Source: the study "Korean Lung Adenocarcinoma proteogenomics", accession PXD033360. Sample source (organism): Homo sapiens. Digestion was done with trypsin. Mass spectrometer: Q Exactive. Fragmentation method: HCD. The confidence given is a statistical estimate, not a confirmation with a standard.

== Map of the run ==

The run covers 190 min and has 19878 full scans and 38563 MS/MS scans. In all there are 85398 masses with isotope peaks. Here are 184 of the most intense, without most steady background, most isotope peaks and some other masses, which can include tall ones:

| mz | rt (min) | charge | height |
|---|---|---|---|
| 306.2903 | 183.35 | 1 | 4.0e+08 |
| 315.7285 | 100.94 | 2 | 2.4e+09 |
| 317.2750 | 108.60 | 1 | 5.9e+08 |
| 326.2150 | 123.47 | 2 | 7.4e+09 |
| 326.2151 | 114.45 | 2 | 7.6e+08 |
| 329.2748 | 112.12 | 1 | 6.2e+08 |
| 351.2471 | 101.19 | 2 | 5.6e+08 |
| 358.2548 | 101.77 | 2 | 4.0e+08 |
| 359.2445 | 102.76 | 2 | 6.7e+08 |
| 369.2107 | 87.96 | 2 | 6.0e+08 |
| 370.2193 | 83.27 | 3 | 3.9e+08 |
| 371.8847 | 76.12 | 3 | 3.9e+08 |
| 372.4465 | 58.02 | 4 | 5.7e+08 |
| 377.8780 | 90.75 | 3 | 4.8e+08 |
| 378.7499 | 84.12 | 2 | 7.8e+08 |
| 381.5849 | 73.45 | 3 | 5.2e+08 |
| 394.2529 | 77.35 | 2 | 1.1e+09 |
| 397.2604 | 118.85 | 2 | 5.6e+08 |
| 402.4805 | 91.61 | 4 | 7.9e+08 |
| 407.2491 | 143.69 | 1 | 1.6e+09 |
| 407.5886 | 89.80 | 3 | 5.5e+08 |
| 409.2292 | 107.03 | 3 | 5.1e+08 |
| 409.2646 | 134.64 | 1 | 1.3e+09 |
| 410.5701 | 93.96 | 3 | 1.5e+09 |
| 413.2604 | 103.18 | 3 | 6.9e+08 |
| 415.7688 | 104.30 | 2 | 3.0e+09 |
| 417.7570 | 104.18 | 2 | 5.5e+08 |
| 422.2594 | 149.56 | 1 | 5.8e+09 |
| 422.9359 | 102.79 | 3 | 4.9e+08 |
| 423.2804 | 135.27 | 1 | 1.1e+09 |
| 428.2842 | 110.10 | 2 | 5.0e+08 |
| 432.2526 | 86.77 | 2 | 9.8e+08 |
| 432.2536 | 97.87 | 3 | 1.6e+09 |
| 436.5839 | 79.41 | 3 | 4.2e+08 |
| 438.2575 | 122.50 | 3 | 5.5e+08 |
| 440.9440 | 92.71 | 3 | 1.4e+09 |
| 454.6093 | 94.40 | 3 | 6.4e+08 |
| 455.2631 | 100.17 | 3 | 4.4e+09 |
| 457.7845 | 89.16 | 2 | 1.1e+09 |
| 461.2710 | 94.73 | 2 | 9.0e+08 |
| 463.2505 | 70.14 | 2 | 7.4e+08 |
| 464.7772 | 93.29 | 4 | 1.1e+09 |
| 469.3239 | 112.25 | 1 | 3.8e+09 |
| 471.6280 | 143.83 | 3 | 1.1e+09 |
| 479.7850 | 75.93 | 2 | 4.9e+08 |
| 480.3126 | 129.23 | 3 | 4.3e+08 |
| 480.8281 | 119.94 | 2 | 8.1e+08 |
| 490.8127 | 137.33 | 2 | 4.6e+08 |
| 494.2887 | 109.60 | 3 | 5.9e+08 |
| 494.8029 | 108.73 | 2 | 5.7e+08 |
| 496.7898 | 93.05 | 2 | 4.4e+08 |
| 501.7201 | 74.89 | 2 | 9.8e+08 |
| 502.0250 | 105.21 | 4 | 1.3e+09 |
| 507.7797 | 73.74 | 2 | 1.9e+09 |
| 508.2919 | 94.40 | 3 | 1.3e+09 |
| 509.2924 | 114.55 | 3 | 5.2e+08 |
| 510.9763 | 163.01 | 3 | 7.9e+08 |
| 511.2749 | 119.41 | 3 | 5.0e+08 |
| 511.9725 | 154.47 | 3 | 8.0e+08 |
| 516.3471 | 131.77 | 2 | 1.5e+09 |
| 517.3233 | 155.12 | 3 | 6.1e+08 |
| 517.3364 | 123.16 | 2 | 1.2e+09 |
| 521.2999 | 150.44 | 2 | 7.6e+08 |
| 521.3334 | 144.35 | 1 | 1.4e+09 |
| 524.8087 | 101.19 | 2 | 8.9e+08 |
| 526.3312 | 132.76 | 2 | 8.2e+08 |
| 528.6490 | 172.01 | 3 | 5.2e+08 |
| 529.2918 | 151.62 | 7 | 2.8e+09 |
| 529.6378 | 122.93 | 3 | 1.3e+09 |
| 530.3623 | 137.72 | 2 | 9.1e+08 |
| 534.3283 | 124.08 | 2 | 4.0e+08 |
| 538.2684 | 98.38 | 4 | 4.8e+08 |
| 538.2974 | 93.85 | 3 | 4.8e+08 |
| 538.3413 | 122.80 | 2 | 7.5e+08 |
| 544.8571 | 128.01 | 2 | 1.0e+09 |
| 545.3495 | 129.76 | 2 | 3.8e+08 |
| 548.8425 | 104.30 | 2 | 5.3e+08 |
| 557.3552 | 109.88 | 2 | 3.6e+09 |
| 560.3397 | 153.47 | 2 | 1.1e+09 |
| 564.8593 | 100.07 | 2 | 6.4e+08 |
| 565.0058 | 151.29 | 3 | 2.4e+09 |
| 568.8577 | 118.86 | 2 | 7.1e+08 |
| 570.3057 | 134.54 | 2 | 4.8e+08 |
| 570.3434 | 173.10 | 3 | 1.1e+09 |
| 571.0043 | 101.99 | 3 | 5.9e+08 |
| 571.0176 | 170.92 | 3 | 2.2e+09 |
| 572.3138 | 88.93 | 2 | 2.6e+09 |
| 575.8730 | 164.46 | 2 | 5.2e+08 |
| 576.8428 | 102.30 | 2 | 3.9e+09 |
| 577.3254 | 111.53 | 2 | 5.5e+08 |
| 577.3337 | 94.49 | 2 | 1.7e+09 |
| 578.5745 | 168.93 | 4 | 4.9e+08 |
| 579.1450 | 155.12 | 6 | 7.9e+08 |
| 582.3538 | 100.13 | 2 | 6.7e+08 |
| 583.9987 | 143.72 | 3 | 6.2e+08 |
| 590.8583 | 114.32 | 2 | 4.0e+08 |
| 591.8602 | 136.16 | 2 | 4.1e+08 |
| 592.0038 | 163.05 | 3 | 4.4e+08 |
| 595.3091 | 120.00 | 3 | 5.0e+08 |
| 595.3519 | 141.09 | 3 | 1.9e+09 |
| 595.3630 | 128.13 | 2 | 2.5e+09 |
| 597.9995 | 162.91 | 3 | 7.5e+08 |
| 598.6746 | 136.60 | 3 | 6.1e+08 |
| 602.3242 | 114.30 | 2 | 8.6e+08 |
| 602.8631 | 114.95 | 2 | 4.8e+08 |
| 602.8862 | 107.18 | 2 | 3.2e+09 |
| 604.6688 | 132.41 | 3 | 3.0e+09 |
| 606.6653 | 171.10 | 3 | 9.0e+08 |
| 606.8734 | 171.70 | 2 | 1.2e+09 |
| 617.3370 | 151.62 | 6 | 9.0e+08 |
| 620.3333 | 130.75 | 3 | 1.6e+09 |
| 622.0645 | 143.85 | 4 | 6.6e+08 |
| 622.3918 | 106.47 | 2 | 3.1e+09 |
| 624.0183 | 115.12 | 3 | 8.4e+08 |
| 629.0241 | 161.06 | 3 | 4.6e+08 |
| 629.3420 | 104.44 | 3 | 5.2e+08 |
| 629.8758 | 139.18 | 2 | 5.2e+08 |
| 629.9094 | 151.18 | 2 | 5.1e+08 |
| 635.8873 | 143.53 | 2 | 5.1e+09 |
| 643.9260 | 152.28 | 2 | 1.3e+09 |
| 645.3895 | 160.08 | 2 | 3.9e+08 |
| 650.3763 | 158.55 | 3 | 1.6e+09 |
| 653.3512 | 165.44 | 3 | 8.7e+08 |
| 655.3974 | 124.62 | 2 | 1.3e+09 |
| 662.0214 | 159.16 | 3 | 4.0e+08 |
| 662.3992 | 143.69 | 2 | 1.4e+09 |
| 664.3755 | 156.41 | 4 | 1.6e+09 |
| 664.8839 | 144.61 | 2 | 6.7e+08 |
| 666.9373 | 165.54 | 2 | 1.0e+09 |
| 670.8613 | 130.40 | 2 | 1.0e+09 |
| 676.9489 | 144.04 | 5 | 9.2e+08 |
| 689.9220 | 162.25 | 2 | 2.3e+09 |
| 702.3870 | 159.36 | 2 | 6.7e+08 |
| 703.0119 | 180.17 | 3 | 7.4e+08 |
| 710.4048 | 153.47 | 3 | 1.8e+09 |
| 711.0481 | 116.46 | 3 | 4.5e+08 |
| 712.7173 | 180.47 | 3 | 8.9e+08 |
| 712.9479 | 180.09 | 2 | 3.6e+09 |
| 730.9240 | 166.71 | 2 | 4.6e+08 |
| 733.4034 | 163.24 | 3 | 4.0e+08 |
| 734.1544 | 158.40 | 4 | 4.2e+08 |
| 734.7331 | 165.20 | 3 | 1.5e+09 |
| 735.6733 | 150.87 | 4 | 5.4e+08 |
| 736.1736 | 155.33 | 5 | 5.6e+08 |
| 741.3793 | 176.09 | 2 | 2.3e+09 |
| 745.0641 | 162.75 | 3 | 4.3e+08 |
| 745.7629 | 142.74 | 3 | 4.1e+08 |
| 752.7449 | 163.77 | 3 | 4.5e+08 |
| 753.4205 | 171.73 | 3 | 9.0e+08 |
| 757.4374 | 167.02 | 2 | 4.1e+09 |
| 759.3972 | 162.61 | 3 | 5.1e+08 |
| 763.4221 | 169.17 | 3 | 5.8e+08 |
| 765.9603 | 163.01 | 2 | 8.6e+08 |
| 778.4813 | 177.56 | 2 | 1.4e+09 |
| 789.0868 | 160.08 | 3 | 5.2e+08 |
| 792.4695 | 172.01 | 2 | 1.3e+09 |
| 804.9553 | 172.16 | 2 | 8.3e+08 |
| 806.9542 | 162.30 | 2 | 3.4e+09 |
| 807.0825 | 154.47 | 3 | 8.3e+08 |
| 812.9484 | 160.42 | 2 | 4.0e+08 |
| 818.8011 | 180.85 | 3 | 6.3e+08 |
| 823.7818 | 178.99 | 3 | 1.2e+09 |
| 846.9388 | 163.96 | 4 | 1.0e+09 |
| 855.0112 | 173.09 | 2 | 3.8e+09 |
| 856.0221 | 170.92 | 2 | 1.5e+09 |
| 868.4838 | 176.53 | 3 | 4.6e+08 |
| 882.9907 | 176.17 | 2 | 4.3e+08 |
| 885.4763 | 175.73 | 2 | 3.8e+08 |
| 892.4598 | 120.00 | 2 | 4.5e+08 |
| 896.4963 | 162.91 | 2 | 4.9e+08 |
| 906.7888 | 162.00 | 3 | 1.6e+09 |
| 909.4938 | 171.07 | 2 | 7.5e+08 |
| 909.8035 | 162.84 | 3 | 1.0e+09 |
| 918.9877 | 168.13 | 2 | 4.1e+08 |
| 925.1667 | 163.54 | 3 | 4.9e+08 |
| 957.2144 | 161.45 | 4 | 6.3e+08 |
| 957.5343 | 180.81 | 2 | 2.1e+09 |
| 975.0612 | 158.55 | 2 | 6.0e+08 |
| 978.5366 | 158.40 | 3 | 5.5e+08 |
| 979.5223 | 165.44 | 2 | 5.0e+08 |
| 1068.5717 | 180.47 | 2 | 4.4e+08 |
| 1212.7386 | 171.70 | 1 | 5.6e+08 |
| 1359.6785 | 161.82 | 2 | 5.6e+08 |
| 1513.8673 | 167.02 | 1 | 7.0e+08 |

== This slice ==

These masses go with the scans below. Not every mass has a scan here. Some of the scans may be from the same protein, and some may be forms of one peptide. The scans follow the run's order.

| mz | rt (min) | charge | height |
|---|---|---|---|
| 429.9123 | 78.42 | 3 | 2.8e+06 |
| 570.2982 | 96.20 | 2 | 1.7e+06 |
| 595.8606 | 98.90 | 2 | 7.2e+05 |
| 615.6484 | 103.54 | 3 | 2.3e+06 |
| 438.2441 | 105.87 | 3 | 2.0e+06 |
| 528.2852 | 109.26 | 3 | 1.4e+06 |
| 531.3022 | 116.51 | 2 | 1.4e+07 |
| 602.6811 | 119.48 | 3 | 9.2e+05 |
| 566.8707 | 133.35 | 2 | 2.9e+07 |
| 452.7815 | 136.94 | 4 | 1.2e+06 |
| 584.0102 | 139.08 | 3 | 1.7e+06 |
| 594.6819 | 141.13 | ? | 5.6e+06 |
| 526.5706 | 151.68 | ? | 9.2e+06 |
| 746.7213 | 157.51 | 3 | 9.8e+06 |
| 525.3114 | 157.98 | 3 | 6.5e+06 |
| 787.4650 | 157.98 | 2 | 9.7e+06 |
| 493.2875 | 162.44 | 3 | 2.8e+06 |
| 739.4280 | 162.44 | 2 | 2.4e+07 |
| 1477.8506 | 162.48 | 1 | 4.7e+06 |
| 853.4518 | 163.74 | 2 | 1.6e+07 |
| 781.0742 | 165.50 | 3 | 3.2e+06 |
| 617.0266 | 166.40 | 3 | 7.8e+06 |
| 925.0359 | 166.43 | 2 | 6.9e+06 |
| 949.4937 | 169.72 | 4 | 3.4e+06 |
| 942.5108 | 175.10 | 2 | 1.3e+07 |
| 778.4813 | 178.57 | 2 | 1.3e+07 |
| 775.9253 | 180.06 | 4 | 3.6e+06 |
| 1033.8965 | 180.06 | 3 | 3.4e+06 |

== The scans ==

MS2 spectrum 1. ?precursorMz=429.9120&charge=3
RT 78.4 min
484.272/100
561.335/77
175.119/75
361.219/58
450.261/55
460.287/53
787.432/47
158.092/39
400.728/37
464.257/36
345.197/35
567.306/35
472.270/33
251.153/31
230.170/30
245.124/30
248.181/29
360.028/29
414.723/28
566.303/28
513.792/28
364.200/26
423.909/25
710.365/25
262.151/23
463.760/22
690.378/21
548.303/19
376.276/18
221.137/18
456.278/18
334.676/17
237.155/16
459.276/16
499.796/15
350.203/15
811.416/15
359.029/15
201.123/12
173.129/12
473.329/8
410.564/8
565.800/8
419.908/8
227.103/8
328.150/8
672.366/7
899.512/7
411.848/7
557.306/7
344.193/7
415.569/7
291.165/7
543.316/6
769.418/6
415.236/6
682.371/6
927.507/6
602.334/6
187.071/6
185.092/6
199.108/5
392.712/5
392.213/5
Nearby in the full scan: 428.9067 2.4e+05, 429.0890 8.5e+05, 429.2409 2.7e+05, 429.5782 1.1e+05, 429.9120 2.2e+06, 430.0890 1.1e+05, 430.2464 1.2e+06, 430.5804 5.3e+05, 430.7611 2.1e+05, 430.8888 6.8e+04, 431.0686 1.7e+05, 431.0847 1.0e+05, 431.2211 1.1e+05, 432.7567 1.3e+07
Matched peaks: {"175.119": "y1", "262.151": "y2", "361.219": "y3", "460.287": "y4", "561.335": "y5", "690.378": "y6", "787.432": "y7", "472.270": "y8 2+", "345.197": "b1", "251.153": "b2 2+", "364.200": "b4 2+", "414.723": "b5 2+", "927.507": "b6", "464.257": "b6 2+", "513.792": "b7 2+", "557.306": "b8 2+", "158.092": "y1-NH3", "245.124": "y2-NH3", "344.193": "y3-NH3", "672.366": "y6-H2O", "769.418": "y7-H2O", "463.760": "y8-NH3 2+", "484.272": "b2-NH3", "291.165": "b3-NH3 2+", "710.365": "b4-NH3", "811.416": "b5-NH3", "548.303": "b8-H2O 2+", "899.512": "a6", "423.909": "prec-H2O 3+", "173.129": "internal TV-CO", "199.108": "internal PE-CO", "201.123": "internal TV", "227.103": "internal PE", "328.150": "internal PET", "230.170": "cleaved tag"}
Assignment: (tmt)-DRPETVVSR [confident]
Source protein: Leucine zipper protein 1 (LUZP1, Q86V48)

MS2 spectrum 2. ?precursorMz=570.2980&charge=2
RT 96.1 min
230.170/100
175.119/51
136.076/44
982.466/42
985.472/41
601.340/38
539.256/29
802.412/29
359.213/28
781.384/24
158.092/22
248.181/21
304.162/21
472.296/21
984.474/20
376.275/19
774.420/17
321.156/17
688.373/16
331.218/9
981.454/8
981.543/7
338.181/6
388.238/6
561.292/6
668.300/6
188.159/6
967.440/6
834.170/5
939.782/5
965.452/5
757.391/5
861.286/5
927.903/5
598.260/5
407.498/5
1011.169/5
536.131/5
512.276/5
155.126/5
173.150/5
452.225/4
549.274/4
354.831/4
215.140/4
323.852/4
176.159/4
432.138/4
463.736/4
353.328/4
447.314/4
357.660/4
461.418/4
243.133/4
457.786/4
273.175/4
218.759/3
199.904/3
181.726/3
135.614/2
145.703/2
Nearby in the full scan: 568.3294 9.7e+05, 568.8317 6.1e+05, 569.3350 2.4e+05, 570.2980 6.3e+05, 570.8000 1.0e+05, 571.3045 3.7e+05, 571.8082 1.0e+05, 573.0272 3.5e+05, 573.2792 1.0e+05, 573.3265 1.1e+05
Matched peaks: {"175.119": "y1", "338.181": "y2", "452.225": "y3", "539.256": "y4", "668.300": "y5", "781.384": "y6", "359.213": "b1", "472.296": "b2", "601.340": "b3", "688.373": "b4", "802.412": "b5", "158.092": "y1-NH3", "321.156": "y2-NH3", "331.218": "a1", "774.420": "a5", "561.292": "prec-H2O 2+", "215.140": "internal LE-CO", "243.133": "internal LE", "136.076": "imm(Y)", "230.170": "cleaved tag"}
Assignment: (tmt)-ELESNYR [confident]
Source protein: Protein OS-9 (OS9, Q13438)

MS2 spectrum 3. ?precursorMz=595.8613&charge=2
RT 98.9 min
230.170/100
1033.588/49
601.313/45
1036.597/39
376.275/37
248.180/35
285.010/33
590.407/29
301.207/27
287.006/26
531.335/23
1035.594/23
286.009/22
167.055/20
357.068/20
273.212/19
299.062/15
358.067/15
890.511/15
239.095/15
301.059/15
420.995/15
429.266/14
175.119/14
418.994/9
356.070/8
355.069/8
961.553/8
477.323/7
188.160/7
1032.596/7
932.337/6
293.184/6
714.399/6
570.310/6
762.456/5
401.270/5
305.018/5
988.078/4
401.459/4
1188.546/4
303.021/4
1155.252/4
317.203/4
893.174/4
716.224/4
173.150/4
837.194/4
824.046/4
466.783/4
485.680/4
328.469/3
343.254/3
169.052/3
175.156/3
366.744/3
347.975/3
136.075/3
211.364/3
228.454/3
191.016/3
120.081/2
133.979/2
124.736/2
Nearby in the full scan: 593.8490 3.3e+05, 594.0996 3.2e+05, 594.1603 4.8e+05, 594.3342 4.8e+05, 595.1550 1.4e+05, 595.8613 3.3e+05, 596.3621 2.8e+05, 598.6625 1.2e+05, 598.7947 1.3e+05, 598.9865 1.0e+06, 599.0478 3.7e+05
Matched peaks: {"376.275": "y1", "477.323": "y2", "590.407": "y3", "762.456": "y5", "890.511": "y6", "301.207": "b1", "429.266": "b2", "601.313": "b4", "714.399": "b5", "273.212": "a1", "401.270": "a2", "230.170": "cleaved tag"}
Assignment: (tmt)-AQGDLTK(tmt) [tentative]
Source protein: BRCA2-interacting transcriptional repressor EMSY (EMSY, Q7Z589), if the peptide is right

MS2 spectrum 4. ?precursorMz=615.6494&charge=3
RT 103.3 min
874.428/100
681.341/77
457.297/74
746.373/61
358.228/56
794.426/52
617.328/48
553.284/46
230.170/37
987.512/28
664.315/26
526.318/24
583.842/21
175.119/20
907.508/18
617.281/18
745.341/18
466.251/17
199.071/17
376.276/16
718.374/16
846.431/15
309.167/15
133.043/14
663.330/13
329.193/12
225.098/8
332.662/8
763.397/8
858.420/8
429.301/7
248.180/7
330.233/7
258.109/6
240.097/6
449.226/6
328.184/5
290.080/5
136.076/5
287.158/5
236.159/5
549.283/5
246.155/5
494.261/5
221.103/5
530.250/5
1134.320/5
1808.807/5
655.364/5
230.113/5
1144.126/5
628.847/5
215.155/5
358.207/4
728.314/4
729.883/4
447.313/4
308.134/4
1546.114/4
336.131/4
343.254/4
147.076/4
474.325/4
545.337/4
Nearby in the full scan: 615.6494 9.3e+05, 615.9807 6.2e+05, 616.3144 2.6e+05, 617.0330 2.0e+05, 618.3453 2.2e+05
Matched peaks: {"175.119": "y1", "246.155": "y2", "530.250": "y4", "617.281": "y5", "745.341": "y6", "858.420": "y7", "358.228": "b1", "457.297": "b2", "617.328": "b3", "746.373": "b4", "874.428": "b5", "987.512": "b6", "329.193": "y3-CH4SO", "466.251": "y4-CH4SO", "553.284": "y5-CH4SO", "681.341": "y6-CH4SO", "728.314": "y6-NH3", "794.426": "y7-CH4SO", "907.508": "y8-CH4SO", "330.233": "a1", "429.301": "a2", "718.374": "a4", "846.431": "a5", "225.098": "internal SH", "230.113": "internal EQ-CO", "240.097": "internal EQ-H2O", "258.109": "internal EQ", "290.080": "internal C(cam)E", "133.043": "imm(C(cam))", "230.170": "cleaved tag"}
Assignment: (tmt)-QVC(cam)EQLIQSHM(ox)AR [confident]
Source protein: Collagen alpha-1(XIV) chain (COL14A1, Q05707)

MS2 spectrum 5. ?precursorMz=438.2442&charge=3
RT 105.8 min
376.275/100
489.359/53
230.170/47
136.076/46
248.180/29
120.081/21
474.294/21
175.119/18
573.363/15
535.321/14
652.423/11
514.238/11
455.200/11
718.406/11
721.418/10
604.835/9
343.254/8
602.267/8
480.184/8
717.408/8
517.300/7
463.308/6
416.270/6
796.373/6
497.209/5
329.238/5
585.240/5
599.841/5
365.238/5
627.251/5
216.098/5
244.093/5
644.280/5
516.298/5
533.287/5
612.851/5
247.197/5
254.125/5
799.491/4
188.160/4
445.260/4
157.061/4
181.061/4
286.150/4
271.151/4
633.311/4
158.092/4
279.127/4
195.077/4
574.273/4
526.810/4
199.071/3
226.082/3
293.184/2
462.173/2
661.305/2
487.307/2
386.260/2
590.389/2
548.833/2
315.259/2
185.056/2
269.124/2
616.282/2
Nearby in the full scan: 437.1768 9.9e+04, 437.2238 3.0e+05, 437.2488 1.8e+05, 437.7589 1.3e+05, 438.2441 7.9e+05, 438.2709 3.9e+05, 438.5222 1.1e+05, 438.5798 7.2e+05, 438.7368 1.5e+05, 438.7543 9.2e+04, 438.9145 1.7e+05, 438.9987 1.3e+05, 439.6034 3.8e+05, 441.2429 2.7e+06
Matched peaks: {"376.275": "y1", "489.359": "y2", "652.423": "y3", "799.491": "y4", "535.321": "y6 2+", "599.841": "y7 2+", "244.093": "b2", "514.238": "b4", "661.305": "b5", "526.810": "y6-NH3 2+", "226.082": "b2-H2O", "497.209": "b4-NH3", "644.280": "b5-NH3", "216.098": "a2", "633.311": "a5", "271.151": "internal NR", "120.081": "imm(F)", "136.076": "imm(Y)", "230.170": "cleaved tag"}
Assignment: NENRFYLK(tmt) [confident]
Source protein: Lysosome-associated membrane glycoprotein 2 (LAMP2, P13473)

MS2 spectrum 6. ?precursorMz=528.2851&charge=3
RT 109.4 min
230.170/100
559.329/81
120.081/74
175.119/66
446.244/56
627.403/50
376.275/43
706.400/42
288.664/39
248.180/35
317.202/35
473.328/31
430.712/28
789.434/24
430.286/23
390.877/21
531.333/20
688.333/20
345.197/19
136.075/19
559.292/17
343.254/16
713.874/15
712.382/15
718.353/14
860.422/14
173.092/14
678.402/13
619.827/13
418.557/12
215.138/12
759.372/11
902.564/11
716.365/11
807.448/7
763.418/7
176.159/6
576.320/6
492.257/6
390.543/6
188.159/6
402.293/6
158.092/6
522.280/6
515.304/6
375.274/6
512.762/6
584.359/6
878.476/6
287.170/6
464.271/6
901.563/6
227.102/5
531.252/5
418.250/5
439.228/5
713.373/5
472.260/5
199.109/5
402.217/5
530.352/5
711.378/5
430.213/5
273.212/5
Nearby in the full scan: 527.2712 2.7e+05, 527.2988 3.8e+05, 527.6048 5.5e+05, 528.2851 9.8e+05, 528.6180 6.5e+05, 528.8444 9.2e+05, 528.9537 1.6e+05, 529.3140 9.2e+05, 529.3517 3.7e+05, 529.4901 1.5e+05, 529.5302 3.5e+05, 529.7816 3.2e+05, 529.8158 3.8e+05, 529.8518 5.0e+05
Matched peaks: {"175.119": "y1", "576.320": "y5", "288.664": "y5 2+", "439.228": "y8 2+", "512.762": "y9 2+", "619.827": "y11 2+", "345.197": "b1", "446.244": "b2", "559.329": "b3", "706.400": "b4", "807.448": "b5", "878.476": "b6", "158.092": "y1-NH3", "472.260": "y4-NH3", "559.292": "y5-NH3", "688.333": "y6-NH3", "759.372": "y7-NH3", "860.422": "y8-NH3", "430.712": "y8-NH3 2+", "789.434": "b5-H2O", "317.202": "a1", "418.250": "a2", "531.333": "a3", "678.402": "a4", "522.280": "prec-H2O 3+", "173.092": "internal TA", "215.138": "internal TL", "120.081": "imm(F)", "230.170": "cleaved tag"}
Assignment: (tmt)-DTLFTAESGTRR [confident]
Source protein: Collagen alpha-1(XIV) chain (COL14A1, Q05707)

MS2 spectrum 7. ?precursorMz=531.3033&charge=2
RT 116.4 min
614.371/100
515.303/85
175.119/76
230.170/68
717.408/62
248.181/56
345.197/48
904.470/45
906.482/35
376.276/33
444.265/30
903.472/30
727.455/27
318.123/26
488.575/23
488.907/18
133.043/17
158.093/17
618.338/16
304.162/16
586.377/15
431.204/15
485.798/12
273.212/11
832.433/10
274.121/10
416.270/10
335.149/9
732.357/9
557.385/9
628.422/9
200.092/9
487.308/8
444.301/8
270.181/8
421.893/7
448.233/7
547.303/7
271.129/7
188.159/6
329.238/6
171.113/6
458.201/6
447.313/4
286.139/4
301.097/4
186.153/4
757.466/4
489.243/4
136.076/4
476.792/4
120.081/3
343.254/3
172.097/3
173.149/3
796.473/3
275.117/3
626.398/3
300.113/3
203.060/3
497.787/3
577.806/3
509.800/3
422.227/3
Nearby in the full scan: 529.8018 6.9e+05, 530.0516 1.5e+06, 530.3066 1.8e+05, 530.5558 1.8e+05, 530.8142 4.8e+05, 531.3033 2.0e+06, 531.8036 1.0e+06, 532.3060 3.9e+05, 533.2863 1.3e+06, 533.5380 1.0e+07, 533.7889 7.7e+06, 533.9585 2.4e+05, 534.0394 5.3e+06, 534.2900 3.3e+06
Matched peaks: {"175.119": "y1", "335.149": "y2", "448.233": "y3", "547.303": "y4", "618.338": "y5", "717.408": "y6", "345.197": "b1", "444.265": "b2", "515.303": "b3", "614.371": "b4", "727.455": "b5", "158.093": "y1-NH3", "318.123": "y2-NH3", "431.204": "y3-NH3", "416.270": "a2", "487.308": "a3", "586.377": "a4", "171.113": "internal VA", "270.181": "internal VAV", "274.121": "internal LC(cam)", "133.043": "imm(C(cam))", "230.170": "cleaved tag"}
Assignment: (tmt)-DVAVLC(cam)R [confident]
Source protein: CD5 antigen-like (CD5L, O43866)

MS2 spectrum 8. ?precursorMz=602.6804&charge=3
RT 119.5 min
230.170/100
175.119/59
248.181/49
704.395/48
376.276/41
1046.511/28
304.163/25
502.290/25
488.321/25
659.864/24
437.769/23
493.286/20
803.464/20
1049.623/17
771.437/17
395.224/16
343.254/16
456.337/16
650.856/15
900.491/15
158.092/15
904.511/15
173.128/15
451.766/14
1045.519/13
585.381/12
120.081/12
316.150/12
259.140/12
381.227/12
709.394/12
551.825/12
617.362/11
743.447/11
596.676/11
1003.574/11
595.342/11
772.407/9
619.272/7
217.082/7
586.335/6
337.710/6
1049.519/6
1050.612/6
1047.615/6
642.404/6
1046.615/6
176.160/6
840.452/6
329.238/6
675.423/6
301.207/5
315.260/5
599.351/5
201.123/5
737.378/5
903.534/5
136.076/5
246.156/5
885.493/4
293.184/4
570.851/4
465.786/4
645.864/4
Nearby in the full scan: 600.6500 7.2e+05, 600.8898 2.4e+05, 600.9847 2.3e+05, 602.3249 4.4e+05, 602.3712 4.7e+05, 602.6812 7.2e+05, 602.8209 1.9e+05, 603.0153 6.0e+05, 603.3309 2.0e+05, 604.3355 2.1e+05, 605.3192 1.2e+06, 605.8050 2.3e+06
Matched peaks: {"175.119": "y1", "488.321": "y4", "617.362": "y5", "704.395": "y6", "803.464": "y7", "904.511": "y8", "395.224": "b5 2+", "451.766": "b6 2+", "1003.574": "b7", "502.290": "b7 2+", "551.825": "b8 2+", "595.342": "b9 2+", "659.864": "b10 2+", "709.394": "b11 2+", "158.092": "y1-NH3", "259.140": "y2-NH3", "599.351": "y5-H2O", "771.437": "b5-H2O", "885.493": "b6-NH3", "493.286": "b7-H2O 2+", "586.335": "b9-H2O 2+", "650.856": "b10-H2O 2+", "596.676": "prec-H2O 3+", "173.128": "internal SL-CO", "201.123": "internal SL", "217.082": "internal SE", "316.150": "internal VSE", "230.170": "cleaved tag"}
Assignment: (tmt)-RTQSSLTVSEVLTR [confident]
Source protein: Leucine zipper protein 1 (LUZP1, Q86V48)

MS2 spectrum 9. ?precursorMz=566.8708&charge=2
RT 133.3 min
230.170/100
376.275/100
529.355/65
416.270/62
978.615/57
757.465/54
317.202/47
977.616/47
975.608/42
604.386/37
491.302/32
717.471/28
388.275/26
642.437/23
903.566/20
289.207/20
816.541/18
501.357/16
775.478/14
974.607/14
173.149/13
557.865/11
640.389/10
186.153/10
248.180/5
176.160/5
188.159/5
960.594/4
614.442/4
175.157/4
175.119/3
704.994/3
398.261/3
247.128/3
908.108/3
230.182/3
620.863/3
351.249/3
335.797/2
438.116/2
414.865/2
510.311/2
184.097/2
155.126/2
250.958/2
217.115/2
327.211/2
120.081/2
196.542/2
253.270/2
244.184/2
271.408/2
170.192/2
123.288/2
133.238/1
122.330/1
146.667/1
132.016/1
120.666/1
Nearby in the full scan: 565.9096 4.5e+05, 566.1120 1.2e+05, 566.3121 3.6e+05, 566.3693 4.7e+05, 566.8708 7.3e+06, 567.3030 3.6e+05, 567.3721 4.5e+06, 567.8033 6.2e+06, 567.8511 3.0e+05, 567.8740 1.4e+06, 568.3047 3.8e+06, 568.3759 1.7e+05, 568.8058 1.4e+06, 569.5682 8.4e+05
Matched peaks: -
Assignment: unidentified

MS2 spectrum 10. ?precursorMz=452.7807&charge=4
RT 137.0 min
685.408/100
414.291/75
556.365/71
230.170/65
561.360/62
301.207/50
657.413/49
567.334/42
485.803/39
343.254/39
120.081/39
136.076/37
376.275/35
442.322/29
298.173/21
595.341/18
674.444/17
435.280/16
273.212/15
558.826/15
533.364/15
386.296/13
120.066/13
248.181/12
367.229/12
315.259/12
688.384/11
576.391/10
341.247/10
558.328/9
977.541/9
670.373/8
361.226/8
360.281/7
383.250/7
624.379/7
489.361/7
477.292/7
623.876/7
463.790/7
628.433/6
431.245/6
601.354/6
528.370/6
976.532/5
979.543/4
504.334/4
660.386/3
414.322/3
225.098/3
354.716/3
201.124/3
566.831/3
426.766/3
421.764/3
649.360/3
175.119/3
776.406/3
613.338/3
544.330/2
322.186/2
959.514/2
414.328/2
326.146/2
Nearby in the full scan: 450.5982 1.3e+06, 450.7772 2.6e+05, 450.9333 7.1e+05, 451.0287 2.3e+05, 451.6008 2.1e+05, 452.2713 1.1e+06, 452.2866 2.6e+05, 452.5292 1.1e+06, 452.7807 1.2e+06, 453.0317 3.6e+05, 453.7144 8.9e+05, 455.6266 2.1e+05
Matched peaks: {"376.275": "y1", "435.280": "y5 2+", "485.803": "y6 2+", "567.334": "y7 2+", "623.876": "y8 2+", "301.207": "b1", "414.291": "b2", "561.360": "b3", "674.444": "b4", "628.433": "y3-NH3", "383.250": "y4-NH3 2+", "426.766": "y5-NH3 2+", "477.292": "y6-NH3 2+", "558.328": "y7-H2O 2+", "558.826": "y7-NH3 2+", "273.212": "a1", "386.296": "a2", "533.364": "a3", "225.098": "internal SH", "326.146": "internal TSH", "120.081": "imm(F)", "136.076": "imm(Y)", "230.170": "cleaved tag", "624.379": "y8 2+ 13C"}
Assignment: (tmt)-ALFLYTSHLRK(tmt) as its M+1 isotope [confident]
Source protein: Antiviral innate immune response receptor RIG-I (RIGI, O95786)

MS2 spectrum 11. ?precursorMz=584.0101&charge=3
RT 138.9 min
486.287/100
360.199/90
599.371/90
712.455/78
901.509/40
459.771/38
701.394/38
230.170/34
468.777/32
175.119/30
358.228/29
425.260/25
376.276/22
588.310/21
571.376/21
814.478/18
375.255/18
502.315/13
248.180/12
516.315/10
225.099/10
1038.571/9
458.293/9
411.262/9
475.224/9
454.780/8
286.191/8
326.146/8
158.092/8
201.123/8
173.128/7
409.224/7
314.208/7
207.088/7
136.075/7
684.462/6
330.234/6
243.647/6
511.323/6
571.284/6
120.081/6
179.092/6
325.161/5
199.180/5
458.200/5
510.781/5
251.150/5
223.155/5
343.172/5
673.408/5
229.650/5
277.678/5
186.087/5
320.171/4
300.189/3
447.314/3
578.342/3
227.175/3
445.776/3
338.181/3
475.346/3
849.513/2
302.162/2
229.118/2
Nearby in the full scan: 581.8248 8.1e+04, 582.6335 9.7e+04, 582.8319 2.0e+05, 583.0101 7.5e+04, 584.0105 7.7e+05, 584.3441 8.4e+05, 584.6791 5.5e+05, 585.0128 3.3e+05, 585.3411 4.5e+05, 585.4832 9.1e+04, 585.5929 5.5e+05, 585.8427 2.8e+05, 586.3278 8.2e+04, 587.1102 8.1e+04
Matched peaks: {"175.119": "y1", "360.199": "y3", "475.224": "y4", "588.310": "y5", "701.394": "y6", "814.478": "y7", "901.509": "y8", "1038.571": "y9", "358.228": "b1", "486.287": "b2", "599.371": "b3", "712.455": "b4", "849.513": "b5", "425.260": "b5 2+", "468.777": "b6 2+", "158.092": "y1-NH3", "343.172": "y3-NH3", "458.200": "y4-NH3", "571.284": "y5-NH3", "510.781": "y9-H2O 2+", "459.771": "b6-H2O 2+", "516.315": "b7-H2O 2+", "330.234": "a1", "458.293": "a2", "571.376": "a3", "684.462": "a4", "173.128": "internal SI-CO", "186.087": "internal GQ", "199.180": "internal IL-CO", "201.123": "internal SI", "207.088": "internal HS-H2O", "223.155": "internal LH-CO", "225.099": "internal HS", "227.175": "internal IL", "229.118": "internal ID", "251.150": "internal LH", "314.208": "internal SII", "320.171": "internal LHS-H2O", "338.181": "internal LHS", "230.170": "cleaved tag"}
Assignment: (tmt)-QQILHSIIIDGQR [confident]
Source protein: Nesprin-1 (SYNE1, Q8NF91)

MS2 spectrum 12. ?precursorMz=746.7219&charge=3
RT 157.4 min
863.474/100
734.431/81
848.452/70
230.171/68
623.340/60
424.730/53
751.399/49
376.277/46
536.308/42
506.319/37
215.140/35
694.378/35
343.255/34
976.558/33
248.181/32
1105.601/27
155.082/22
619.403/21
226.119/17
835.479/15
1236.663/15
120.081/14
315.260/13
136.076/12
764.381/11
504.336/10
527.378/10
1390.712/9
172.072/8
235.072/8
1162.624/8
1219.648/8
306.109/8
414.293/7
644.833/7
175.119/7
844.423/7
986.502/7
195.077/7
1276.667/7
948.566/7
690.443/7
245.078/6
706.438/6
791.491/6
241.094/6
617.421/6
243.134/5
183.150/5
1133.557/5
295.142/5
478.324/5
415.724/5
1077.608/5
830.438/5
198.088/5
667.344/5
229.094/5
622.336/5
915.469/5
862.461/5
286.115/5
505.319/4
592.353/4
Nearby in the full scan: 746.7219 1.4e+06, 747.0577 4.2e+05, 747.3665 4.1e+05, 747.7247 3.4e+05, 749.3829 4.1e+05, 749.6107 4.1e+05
Matched peaks: {"376.277": "y1", "536.308": "y2", "623.340": "y3", "694.378": "y4", "751.399": "y5", "848.452": "y6", "424.730": "y6 2+", "1133.557": "y10", "343.255": "b1", "506.319": "b2", "619.403": "b3", "734.431": "b4", "863.474": "b5", "976.558": "b6", "1105.601": "b7", "1162.624": "b8", "1219.648": "b9", "1276.667": "b10", "1390.712": "b11", "830.438": "y6-H2O", "415.724": "y6-H2O 2+", "315.260": "a1", "478.324": "a2", "706.438": "a4", "835.479": "a5", "948.566": "a6", "1077.608": "a7", "155.082": "internal PG", "172.072": "internal GN", "215.140": "internal EL-CO", "226.119": "internal PGA", "229.094": "internal GGN", "243.134": "internal EL", "245.078": "internal DE", "286.115": "internal GGGN", "136.076": "imm(Y)", "230.171": "cleaved tag"}
Assignment: (tmt)-LYLDELEGGGNPGASC(cam)K(tmt) [confident]
Source protein: Golgi-associated PDZ and coiled-coil motif-containing protein (GOPC, Q9HD26)

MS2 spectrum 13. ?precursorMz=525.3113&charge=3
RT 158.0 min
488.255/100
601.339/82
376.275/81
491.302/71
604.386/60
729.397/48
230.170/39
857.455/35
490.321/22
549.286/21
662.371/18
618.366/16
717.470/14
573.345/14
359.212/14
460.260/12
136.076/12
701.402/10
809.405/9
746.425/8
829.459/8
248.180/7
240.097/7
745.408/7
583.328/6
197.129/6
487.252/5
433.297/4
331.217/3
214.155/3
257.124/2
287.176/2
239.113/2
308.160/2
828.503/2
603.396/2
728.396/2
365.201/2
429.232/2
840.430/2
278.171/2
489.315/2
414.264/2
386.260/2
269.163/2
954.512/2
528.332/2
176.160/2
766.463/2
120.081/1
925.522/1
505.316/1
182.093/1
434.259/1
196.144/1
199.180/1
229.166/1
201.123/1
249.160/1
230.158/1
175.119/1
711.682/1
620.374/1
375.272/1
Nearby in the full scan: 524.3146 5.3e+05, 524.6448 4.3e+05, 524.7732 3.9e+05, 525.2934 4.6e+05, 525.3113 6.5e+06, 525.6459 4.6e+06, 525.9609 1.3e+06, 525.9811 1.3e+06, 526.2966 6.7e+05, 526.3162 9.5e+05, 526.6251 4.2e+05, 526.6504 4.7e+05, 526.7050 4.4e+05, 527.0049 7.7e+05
Matched peaks: {"376.275": "y1", "491.302": "y2", "604.386": "y3", "717.470": "y4", "359.212": "b1", "488.255": "b2", "601.339": "b3", "729.397": "b4", "857.455": "b5", "828.503": "y5-NH3", "414.264": "y5-H2O 2+", "583.328": "b3-H2O", "840.430": "b5-NH3", "331.217": "a1", "460.260": "a2", "573.345": "a3", "701.402": "a4", "829.459": "a5", "257.124": "internal QQ", "230.170": "cleaved tag"}
Assignment: (tmt)-EEIQQLLDK(tmt) [confident]
Source protein: Nesprin-1 (SYNE1, Q8NF91)

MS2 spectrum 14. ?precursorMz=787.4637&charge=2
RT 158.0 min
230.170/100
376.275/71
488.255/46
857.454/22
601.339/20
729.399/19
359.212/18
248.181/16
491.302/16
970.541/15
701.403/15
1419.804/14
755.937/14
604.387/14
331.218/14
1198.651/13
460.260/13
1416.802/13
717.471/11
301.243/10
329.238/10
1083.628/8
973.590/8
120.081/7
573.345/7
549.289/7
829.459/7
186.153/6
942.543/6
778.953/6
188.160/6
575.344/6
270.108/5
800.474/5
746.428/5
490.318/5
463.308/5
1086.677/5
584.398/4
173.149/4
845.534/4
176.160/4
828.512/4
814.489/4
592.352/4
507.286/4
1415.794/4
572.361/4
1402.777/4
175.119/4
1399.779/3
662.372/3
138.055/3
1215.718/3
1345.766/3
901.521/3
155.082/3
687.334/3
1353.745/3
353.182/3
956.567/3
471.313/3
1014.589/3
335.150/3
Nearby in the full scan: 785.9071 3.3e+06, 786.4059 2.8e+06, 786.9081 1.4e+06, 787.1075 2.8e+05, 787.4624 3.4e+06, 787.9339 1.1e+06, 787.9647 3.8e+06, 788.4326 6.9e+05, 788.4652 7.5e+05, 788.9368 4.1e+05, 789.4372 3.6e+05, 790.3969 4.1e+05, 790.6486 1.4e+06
The same neutral mass as scan 13, in a different charge state and at about the same time. Recurring here: that scan's b2, b3, b4, b5, y1, y2, y3 and y4.
Matched peaks: {"376.275": "y1", "491.302": "y2", "604.387": "y3", "717.471": "y4", "845.534": "y5", "973.590": "y6", "1086.677": "y7", "1215.718": "y8", "359.212": "b1", "488.255": "b2", "601.339": "b3", "729.399": "b4", "857.454": "b5", "970.541": "b6", "1083.628": "b7", "1198.651": "b8", "956.567": "y6-NH3", "331.218": "a1", "460.260": "a2", "573.345": "a3", "701.403": "a4", "829.459": "a5", "778.953": "prec-NH3 2+", "230.170": "cleaved tag"}
Assignment: (tmt)-EEIQQLLDK(tmt) [confident]
Source protein: Nesprin-1 (SYNE1, Q8NF91)
Probably mixed in: (tmt)-AGLLTEQAPGDTLTAVESK(tmt) (3+, m/z 787.11): y2 463.308, b3 471.313, b4 584.398, y3 592.352, b6 814.489, b7 942.543

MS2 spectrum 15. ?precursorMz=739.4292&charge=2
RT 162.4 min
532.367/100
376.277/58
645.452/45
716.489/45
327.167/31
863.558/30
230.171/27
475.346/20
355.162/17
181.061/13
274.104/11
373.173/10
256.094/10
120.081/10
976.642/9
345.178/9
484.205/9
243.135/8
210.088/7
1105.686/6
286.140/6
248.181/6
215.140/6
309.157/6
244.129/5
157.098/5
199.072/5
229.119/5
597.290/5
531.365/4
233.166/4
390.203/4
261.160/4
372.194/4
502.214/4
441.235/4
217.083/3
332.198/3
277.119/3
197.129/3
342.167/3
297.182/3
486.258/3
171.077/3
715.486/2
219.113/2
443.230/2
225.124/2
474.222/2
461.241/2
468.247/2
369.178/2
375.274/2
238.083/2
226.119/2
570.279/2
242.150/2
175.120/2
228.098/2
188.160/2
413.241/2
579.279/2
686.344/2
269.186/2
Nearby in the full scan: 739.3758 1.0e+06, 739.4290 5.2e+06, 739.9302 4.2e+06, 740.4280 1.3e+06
Matched peaks: {"376.277": "y1", "475.346": "y2", "532.367": "y3", "645.452": "y4", "716.489": "y5", "863.558": "y6", "976.642": "y7", "1105.686": "y8", "217.083": "b2", "274.104": "b3", "373.173": "b4", "502.214": "b5", "199.072": "b2-H2O", "256.094": "b3-H2O", "355.162": "b4-H2O", "484.205": "b5-H2O", "597.290": "b6-H2O", "345.178": "a4", "474.222": "a5", "157.098": "internal GV", "215.140": "internal EL-CO", "219.113": "internal FA", "225.124": "internal EL-H2O", "226.119": "internal SGV-H2O", "229.119": "internal VE", "233.166": "internal LF-CO", "242.150": "internal AIG", "243.135": "internal EL", "244.129": "internal SGV", "261.160": "internal LF", "286.140": "internal GVE", "332.198": "internal LFA", "372.194": "internal ELF-H2O", "390.203": "internal ELF", "461.241": "internal ELFA", "120.081": "imm(F)", "230.171": "cleaved tag"}
Assignment: ESGVELFAIGVK(tmt) [confident]
Source protein: Collagen alpha-1(XIV) chain (COL14A1, Q05707)

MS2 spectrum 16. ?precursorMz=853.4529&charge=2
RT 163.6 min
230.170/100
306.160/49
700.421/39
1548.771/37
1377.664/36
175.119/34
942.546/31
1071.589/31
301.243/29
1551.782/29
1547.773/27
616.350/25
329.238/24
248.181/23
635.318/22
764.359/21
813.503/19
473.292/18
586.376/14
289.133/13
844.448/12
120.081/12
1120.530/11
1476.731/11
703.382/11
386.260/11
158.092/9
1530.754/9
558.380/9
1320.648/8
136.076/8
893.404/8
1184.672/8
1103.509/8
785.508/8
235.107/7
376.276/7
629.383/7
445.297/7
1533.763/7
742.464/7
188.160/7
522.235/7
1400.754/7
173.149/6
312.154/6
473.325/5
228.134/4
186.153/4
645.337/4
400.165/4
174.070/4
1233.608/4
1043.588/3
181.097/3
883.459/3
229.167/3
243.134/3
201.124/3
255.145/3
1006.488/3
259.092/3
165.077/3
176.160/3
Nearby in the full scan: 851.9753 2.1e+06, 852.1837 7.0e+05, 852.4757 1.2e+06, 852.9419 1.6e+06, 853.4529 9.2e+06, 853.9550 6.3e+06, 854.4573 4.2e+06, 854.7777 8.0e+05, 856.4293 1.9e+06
Matched peaks: {"175.119": "y1", "306.160": "y2", "522.235": "y4", "635.318": "y5", "764.359": "y6", "893.404": "y7", "1006.488": "y8", "1120.530": "y9", "1233.608": "y10", "1320.648": "y11", "1377.664": "y12", "329.238": "b1", "386.260": "b2", "473.292": "b3", "586.376": "b4", "700.421": "b5", "813.503": "b6", "942.546": "b7", "1071.589": "b8", "1184.672": "b9", "1400.754": "b11", "158.092": "y1-NH3", "289.133": "y2-NH3", "1103.509": "y9-NH3", "301.243": "a1", "445.297": "a3", "558.380": "a4", "785.508": "a6", "1043.588": "a8", "844.448": "prec-H2O 2+", "201.124": "internal SL", "228.134": "internal LN", "243.134": "internal LE", "259.092": "internal EE", "230.170": "cleaved tag"}
Assignment: (tmt)-VGSLNLEELSEMR [confident]
Source protein: Protein OS-9 (OS9, Q13438)

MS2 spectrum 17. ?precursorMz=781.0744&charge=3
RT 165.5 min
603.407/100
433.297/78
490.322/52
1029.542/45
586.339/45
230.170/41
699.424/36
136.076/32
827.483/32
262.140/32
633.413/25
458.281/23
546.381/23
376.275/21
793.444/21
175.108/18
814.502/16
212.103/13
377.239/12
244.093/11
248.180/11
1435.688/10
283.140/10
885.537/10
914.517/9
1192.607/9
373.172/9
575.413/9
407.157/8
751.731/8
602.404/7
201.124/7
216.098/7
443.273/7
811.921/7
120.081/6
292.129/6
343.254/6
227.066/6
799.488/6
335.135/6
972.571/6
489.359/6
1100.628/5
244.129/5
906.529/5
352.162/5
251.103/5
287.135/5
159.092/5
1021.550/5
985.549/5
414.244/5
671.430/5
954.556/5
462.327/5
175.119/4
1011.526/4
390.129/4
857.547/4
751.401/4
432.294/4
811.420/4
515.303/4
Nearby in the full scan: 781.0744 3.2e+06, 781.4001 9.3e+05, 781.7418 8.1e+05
Matched peaks: {"376.275": "y1", "433.297": "y2", "546.381": "y3", "633.413": "y4", "793.444": "y5", "906.529": "y6", "1021.550": "y7", "343.254": "b1", "458.281": "b2", "586.339": "b3", "699.424": "b4", "827.483": "b5", "914.517": "b6", "1029.542": "b7", "1192.607": "b8", "1435.688": "b10", "1011.526": "b7-H2O", "671.430": "a4", "799.488": "a5", "201.124": "internal SI", "216.098": "internal QS", "244.093": "internal DQ", "292.129": "internal YQ", "407.157": "internal DYQ", "136.076": "imm(Y)", "230.170": "cleaved tag"}
Assignment: (tmt)-IDQLQSDYQDLC(cam)SIGK(tmt) [confident]
Source protein: Nesprin-1 (SYNE1, Q8NF91)

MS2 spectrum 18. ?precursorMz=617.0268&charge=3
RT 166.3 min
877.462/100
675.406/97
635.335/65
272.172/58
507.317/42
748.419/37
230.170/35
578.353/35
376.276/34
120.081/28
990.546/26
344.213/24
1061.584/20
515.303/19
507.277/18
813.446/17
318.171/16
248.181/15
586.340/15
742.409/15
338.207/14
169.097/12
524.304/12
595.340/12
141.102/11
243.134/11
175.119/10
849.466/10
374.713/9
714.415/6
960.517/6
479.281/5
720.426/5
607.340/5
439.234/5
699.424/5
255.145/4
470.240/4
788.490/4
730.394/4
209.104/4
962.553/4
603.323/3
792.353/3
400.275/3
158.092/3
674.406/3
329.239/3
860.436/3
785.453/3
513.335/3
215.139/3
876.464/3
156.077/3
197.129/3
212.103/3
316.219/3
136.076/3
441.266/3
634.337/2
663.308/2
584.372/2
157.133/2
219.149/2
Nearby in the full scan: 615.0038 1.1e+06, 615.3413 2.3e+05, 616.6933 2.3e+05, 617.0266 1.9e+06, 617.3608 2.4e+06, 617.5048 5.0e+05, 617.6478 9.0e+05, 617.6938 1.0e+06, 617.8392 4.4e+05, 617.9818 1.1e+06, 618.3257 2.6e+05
Matched peaks: {"376.276": "y1", "507.317": "y2", "578.353": "y3", "675.406": "y4", "338.207": "y4 2+", "788.490": "y5", "344.213": "b1", "507.277": "b2", "635.335": "b3", "748.419": "b4", "877.462": "b5", "990.546": "b6", "1061.584": "b7", "860.436": "b5-NH3", "316.219": "a1", "479.281": "a2", "607.340": "a3", "720.426": "a4", "849.466": "a5", "962.553": "a6", "141.102": "internal PA-CO", "169.097": "internal PA", "215.139": "internal LE-CO", "243.134": "internal LE", "136.076": "imm(Y)", "230.170": "cleaved tag"}
Assignment: (tmt)-NYQLELALPAMK(tmt) [confident]
Source protein: Antiviral innate immune response receptor RIG-I (RIGI, O95786)

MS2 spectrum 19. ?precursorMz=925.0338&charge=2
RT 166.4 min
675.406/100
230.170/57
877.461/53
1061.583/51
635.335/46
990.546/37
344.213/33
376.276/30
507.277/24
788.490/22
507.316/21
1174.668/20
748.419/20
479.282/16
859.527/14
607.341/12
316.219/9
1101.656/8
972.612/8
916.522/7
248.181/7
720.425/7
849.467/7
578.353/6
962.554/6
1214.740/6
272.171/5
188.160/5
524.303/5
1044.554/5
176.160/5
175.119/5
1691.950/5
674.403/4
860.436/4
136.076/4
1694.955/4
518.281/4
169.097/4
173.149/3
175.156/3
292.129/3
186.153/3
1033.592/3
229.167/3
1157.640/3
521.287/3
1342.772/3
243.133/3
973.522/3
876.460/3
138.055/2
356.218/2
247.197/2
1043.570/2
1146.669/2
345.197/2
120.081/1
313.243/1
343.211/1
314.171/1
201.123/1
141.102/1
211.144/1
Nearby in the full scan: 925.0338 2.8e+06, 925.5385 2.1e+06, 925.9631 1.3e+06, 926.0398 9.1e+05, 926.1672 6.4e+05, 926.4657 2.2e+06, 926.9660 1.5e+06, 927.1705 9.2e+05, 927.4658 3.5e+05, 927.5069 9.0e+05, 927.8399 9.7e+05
Same neutral mass as scan 18, at another charge and at about the same time. Shared peaks include scan 18's b5, b6, b7, y1, y2, y3, y4 and y5.
Matched peaks: {"376.276": "y1", "507.316": "y2", "578.353": "y3", "675.406": "y4", "788.490": "y5", "859.527": "y6", "972.612": "y7", "1101.656": "y8", "1214.740": "y9", "344.213": "b1", "507.277": "b2", "635.335": "b3", "748.419": "b4", "877.461": "b5", "990.546": "b6", "1061.583": "b7", "1174.668": "b8", "860.436": "b5-NH3", "973.522": "b6-NH3", "1043.570": "b7-H2O", "1044.554": "b7-NH3", "1157.640": "b8-NH3", "316.219": "a1", "479.282": "a2", "607.341": "a3", "720.425": "a4", "849.467": "a5", "962.554": "a6", "1033.592": "a7", "1146.669": "a8", "916.522": "prec-NH3 2+", "141.102": "internal PA-CO", "169.097": "internal PA", "211.144": "internal LP", "243.133": "internal LE", "292.129": "internal YQ", "314.171": "internal ELA", "356.218": "internal LEL", "136.076": "imm(Y)", "230.170": "cleaved tag"}
Assignment: (tmt)-NYQLELALPAMK(tmt) [confident]
Source protein: Antiviral innate immune response receptor RIG-I (RIGI, O95786)

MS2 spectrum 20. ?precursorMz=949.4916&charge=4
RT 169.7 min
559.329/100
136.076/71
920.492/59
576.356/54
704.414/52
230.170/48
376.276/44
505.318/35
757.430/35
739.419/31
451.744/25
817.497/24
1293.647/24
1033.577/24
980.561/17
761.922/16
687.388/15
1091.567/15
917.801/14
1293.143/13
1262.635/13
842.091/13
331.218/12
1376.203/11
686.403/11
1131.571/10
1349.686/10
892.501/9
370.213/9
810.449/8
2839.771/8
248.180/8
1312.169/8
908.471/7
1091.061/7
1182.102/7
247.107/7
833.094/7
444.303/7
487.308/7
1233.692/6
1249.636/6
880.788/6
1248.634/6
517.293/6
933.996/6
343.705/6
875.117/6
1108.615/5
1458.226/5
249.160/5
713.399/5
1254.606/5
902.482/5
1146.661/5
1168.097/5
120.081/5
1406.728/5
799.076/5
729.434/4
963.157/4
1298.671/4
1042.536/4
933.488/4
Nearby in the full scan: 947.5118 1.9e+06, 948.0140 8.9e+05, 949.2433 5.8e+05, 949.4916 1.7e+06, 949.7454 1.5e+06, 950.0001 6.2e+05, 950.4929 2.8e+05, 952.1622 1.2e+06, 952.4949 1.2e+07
Matched peaks: {"376.276": "y1", "505.318": "y2", "576.356": "y3", "704.414": "y4", "817.497": "y5", "980.561": "y6", "1108.615": "y7", "1042.536": "y14 2+", "1091.061": "y15 2+", "331.218": "b1", "444.303": "b2", "559.329": "b3", "757.430": "b5", "920.492": "b6", "1033.577": "b7", "1146.661": "b8", "1233.692": "b9", "487.308": "y2-H2O", "686.403": "y4-H2O", "687.388": "y4-NH3", "343.705": "y4-H2O 2+", "739.419": "b5-H2O", "902.482": "b6-H2O", "729.434": "a5", "892.501": "a6", "933.488": "prec-CH4SO 4+", "120.081": "imm(F)", "136.076": "imm(Y)", "230.170": "cleaved tag", "1091.567": "y15 2+ 13C"}
Assignment: (tmt)-TLDPTYILSYM(ox)APWFREEEVQYIQAEK(tmt) [confident]
Source protein: Antiviral innate immune response receptor RIG-I (RIGI, O95786)

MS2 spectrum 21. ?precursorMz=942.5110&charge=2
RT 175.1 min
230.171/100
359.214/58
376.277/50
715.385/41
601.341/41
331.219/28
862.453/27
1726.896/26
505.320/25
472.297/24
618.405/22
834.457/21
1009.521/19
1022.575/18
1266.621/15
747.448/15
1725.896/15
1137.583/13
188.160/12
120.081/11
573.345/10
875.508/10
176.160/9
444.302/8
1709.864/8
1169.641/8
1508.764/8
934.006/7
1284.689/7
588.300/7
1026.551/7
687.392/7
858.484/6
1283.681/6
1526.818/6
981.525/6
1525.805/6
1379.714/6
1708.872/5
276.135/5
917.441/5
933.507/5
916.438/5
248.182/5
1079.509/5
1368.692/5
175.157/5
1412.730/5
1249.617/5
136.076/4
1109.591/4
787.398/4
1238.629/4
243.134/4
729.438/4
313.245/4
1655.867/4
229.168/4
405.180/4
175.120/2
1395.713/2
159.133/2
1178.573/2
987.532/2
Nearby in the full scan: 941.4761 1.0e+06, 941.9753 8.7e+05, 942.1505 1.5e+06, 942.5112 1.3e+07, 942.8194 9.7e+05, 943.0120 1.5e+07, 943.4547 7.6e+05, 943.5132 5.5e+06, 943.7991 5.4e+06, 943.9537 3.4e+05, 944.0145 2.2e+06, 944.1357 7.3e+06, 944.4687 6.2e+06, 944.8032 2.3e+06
Matched peaks: {"376.277": "y1", "505.320": "y2", "618.405": "y3", "747.448": "y4", "875.508": "y5", "1022.575": "y6", "1169.641": "y7", "1283.681": "y8", "1412.730": "y9", "1525.805": "y10", "359.214": "b1", "472.297": "b2", "601.341": "b3", "715.385": "b4", "862.453": "b5", "1009.521": "b6", "1137.583": "b7", "1266.621": "b8", "1379.714": "b9", "1508.764": "b10", "729.438": "y4-H2O", "858.484": "y5-NH3", "1395.713": "y9-NH3", "331.219": "a1", "444.302": "a2", "573.345": "a3", "687.392": "a4", "834.457": "a5", "981.525": "a6", "1109.591": "a7", "1238.629": "a8", "933.507": "prec-H2O 2+", "934.006": "prec-NH3 2+", "243.134": "internal LE", "276.135": "internal FQ", "405.180": "internal FQE", "120.081": "imm(F)", "230.171": "cleaved tag", "1284.689": "y8 13C", "1526.818": "y10 13C"}
Assignment: (tmt)-ELENFFQELEK(tmt) [confident]
Source protein: Calretinin (CALB2, P22676)

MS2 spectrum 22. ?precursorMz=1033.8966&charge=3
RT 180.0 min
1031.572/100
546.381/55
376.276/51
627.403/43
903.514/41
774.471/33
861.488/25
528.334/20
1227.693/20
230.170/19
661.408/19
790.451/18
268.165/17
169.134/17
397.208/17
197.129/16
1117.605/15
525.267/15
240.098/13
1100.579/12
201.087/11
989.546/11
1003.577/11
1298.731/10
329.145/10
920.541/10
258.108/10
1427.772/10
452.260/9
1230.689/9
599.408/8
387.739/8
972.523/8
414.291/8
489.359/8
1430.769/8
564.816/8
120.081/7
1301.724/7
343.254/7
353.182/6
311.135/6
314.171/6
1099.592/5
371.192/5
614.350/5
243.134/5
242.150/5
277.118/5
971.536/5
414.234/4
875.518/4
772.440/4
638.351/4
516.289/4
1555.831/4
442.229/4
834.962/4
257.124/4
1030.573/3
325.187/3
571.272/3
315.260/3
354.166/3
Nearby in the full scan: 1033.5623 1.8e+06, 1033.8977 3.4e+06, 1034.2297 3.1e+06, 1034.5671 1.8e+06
Matched peaks: {"376.276": "y1", "489.359": "y2", "546.381": "y3", "661.408": "y4", "790.451": "y5", "861.488": "y6", "989.546": "y7", "1117.605": "y8", "1230.689": "y9", "1301.724": "y10", "1430.769": "y11", "343.254": "b1", "414.291": "b2", "528.334": "b3", "627.403": "b4", "774.471": "b5", "903.514": "b6", "1031.572": "b7", "1227.693": "b9", "1298.731": "b10", "1427.772": "b11", "1555.831": "b12", "971.536": "y7-H2O", "972.523": "y7-NH3", "1099.592": "y8-H2O", "1100.579": "y8-NH3", "315.260": "a1", "599.408": "a4", "875.518": "a6", "1003.577": "a7", "169.134": "internal PV-CO", "197.129": "internal PV", "201.087": "internal AE", "240.098": "internal EQ-H2O", "242.150": "internal QI", "243.134": "internal IE", "257.124": "internal QQ", "258.108": "internal EQ", "268.165": "internal PVA", "277.118": "internal FE", "311.135": "internal AEQ-H2O", "314.171": "internal IEA", "325.187": "internal QPV", "329.145": "internal AEQ", "353.182": "internal EQI-H2O", "371.192": "internal EQI", "397.208": "internal PVAE", "442.229": "internal AEQI", "525.267": "internal PVAEQ", "638.351": "internal PVAEQI", "120.081": "imm(F)", "230.170": "cleaved tag"}
Assignment: (tmt)-LANVFEQPVAEQIEAIQQAEDGLK(tmt) as its M+1 isotope [confident]
Source protein: Nesprin-1 (SYNE1, Q8NF91)

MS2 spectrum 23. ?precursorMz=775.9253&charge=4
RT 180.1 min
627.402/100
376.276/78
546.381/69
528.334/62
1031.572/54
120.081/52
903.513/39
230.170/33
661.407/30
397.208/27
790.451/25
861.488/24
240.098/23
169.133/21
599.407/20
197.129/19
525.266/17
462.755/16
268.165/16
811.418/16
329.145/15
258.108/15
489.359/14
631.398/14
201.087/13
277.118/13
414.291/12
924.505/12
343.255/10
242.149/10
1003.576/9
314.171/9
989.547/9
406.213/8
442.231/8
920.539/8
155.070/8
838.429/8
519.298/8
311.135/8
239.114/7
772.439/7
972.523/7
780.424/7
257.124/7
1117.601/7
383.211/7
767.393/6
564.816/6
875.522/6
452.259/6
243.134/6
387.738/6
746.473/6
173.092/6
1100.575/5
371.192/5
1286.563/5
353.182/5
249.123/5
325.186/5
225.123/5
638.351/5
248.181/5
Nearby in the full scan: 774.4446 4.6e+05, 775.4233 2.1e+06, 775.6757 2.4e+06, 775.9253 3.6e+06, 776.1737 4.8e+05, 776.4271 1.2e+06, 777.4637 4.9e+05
Matched peaks: {"376.276": "y1", "489.359": "y2", "546.381": "y3", "661.407": "y4", "790.451": "y5", "861.488": "y6", "989.547": "y7", "1117.601": "y8", "343.255": "b1", "414.291": "b2", "528.334": "b3", "627.402": "b4", "903.513": "b6", "1031.572": "b7", "972.523": "y7-NH3", "1100.575": "y8-NH3", "599.407": "a4", "875.522": "a6", "1003.576": "a7", "169.133": "internal PV-CO", "173.092": "internal AE-CO", "197.129": "internal PV", "201.087": "internal AE", "225.123": "internal IE-H2O", "240.098": "internal EQ-H2O", "242.149": "internal QI", "243.134": "internal IE", "249.123": "internal FE-CO", "257.124": "internal QQ", "258.108": "internal EQ", "268.165": "internal PVA", "277.118": "internal FE", "311.135": "internal AEQ-H2O", "314.171": "internal IEA", "325.186": "internal QPV", "329.145": "internal AEQ", "353.182": "internal EQI-H2O", "371.192": "internal EQI", "397.208": "internal PVAE", "442.231": "internal AEQI", "525.266": "internal PVAEQ", "638.351": "internal PVAEQI", "120.081": "imm(F)", "230.170": "cleaved tag"}
Assignment: (tmt)-LANVFEQPVAEQIEAIQQAEDGLK(tmt) as its M+2 isotope [confident]
Source protein: Nesprin-1 (SYNE1, Q8NF91)

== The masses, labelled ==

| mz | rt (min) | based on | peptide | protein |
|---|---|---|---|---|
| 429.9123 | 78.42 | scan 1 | (tmt)-DRPETVVSR | LUZP1 |
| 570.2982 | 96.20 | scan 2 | (tmt)-ELESNYR | OS9 |
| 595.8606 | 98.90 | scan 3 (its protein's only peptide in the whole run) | (tmt)-AQGDLTK(tmt) (uncertain) | EMSY, if the peptide is right (rests on one peptide) |
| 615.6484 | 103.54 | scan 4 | (tmt)-QVC(cam)EQLIQSHM(ox)AR | COL14A1 |
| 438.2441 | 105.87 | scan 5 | NENRFYLK(tmt) | LAMP2 |
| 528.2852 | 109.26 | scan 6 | (tmt)-DTLFTAESGTRR | COL14A1 |
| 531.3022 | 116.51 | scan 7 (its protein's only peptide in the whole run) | (tmt)-DVAVLC(cam)R | CD5L (rests on one peptide) |
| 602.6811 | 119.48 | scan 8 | (tmt)-RTQSSLTVSEVLTR | LUZP1 |
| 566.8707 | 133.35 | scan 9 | unknown | - |
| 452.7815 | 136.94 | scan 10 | (tmt)-ALFLYTSHLRK(tmt) as its M+1 isotope | RIGI |
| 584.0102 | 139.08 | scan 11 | (tmt)-QQILHSIIIDGQR | SYNE1 |
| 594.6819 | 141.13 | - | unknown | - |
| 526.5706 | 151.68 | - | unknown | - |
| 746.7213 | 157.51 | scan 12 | (tmt)-LYLDELEGGGNPGASC(cam)K(tmt) | GOPC |
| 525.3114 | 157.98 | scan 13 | (tmt)-EEIQQLLDK(tmt) | SYNE1 |
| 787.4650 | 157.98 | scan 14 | (tmt)-EEIQQLLDK(tmt) | SYNE1 |
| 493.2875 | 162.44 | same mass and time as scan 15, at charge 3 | ESGVELFAIGVK(tmt) | COL14A1 |
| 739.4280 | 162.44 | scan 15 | ESGVELFAIGVK(tmt) | COL14A1 |
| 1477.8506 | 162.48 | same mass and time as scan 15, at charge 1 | ESGVELFAIGVK(tmt) | COL14A1 |
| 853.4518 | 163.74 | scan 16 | (tmt)-VGSLNLEELSEMR | OS9 |
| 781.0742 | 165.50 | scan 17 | (tmt)-IDQLQSDYQDLC(cam)SIGK(tmt) | SYNE1 |
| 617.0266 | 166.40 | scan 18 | (tmt)-NYQLELALPAMK(tmt) | RIGI |
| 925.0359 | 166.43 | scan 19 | (tmt)-NYQLELALPAMK(tmt) | RIGI |
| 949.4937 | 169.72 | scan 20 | (tmt)-TLDPTYILSYM(ox)APWFREEEVQYIQAEK(tmt) | RIGI |
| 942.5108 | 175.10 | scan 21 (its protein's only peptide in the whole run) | (tmt)-ELENFFQELEK(tmt) | CALB2 (rests on one peptide) |
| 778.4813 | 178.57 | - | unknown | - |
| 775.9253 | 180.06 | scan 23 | (tmt)-LANVFEQPVAEQIEAIQQAEDGLK(tmt) as its M+2 isotope | SYNE1 |
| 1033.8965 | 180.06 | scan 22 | (tmt)-LANVFEQPVAEQIEAIQQAEDGLK(tmt) as its M+1 isotope | SYNE1 |

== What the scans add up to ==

- Scans 1 and 8: 2 peptides of Leucine zipper protein 1 (LUZP1, Q86V48). These scans cover residues 868-876 and 992-1005 of its 1076 residues.
- Scans 2 and 16: 2 peptides of Protein OS-9 (OS9, Q13438). These scans cover residues 28-40 and 642-648 of its 667 residues.
- Scans 4, 6 and 15: 3 peptides of Collagen alpha-1(XIV) chain (COL14A1, Q05707). These scans cover residues 284-295, 1121-1132 and 1622-1634 of its 1796 residues.
- Scans 10, 18, 19 and 20: 3 peptides of Antiviral innate immune response receptor RIG-I (RIGI, O95786). These scans cover residues 19-45, 245-256 and 537-547 of its 925 residues.
- Scans 11, 13, 14, 17, 22 and 23: 4 peptides of Nesprin-1 (SYNE1, Q8NF91). These scans cover residues 3896-3911, 6511-6534, 6621-6629 and 7508-7520 of its 8797 residues.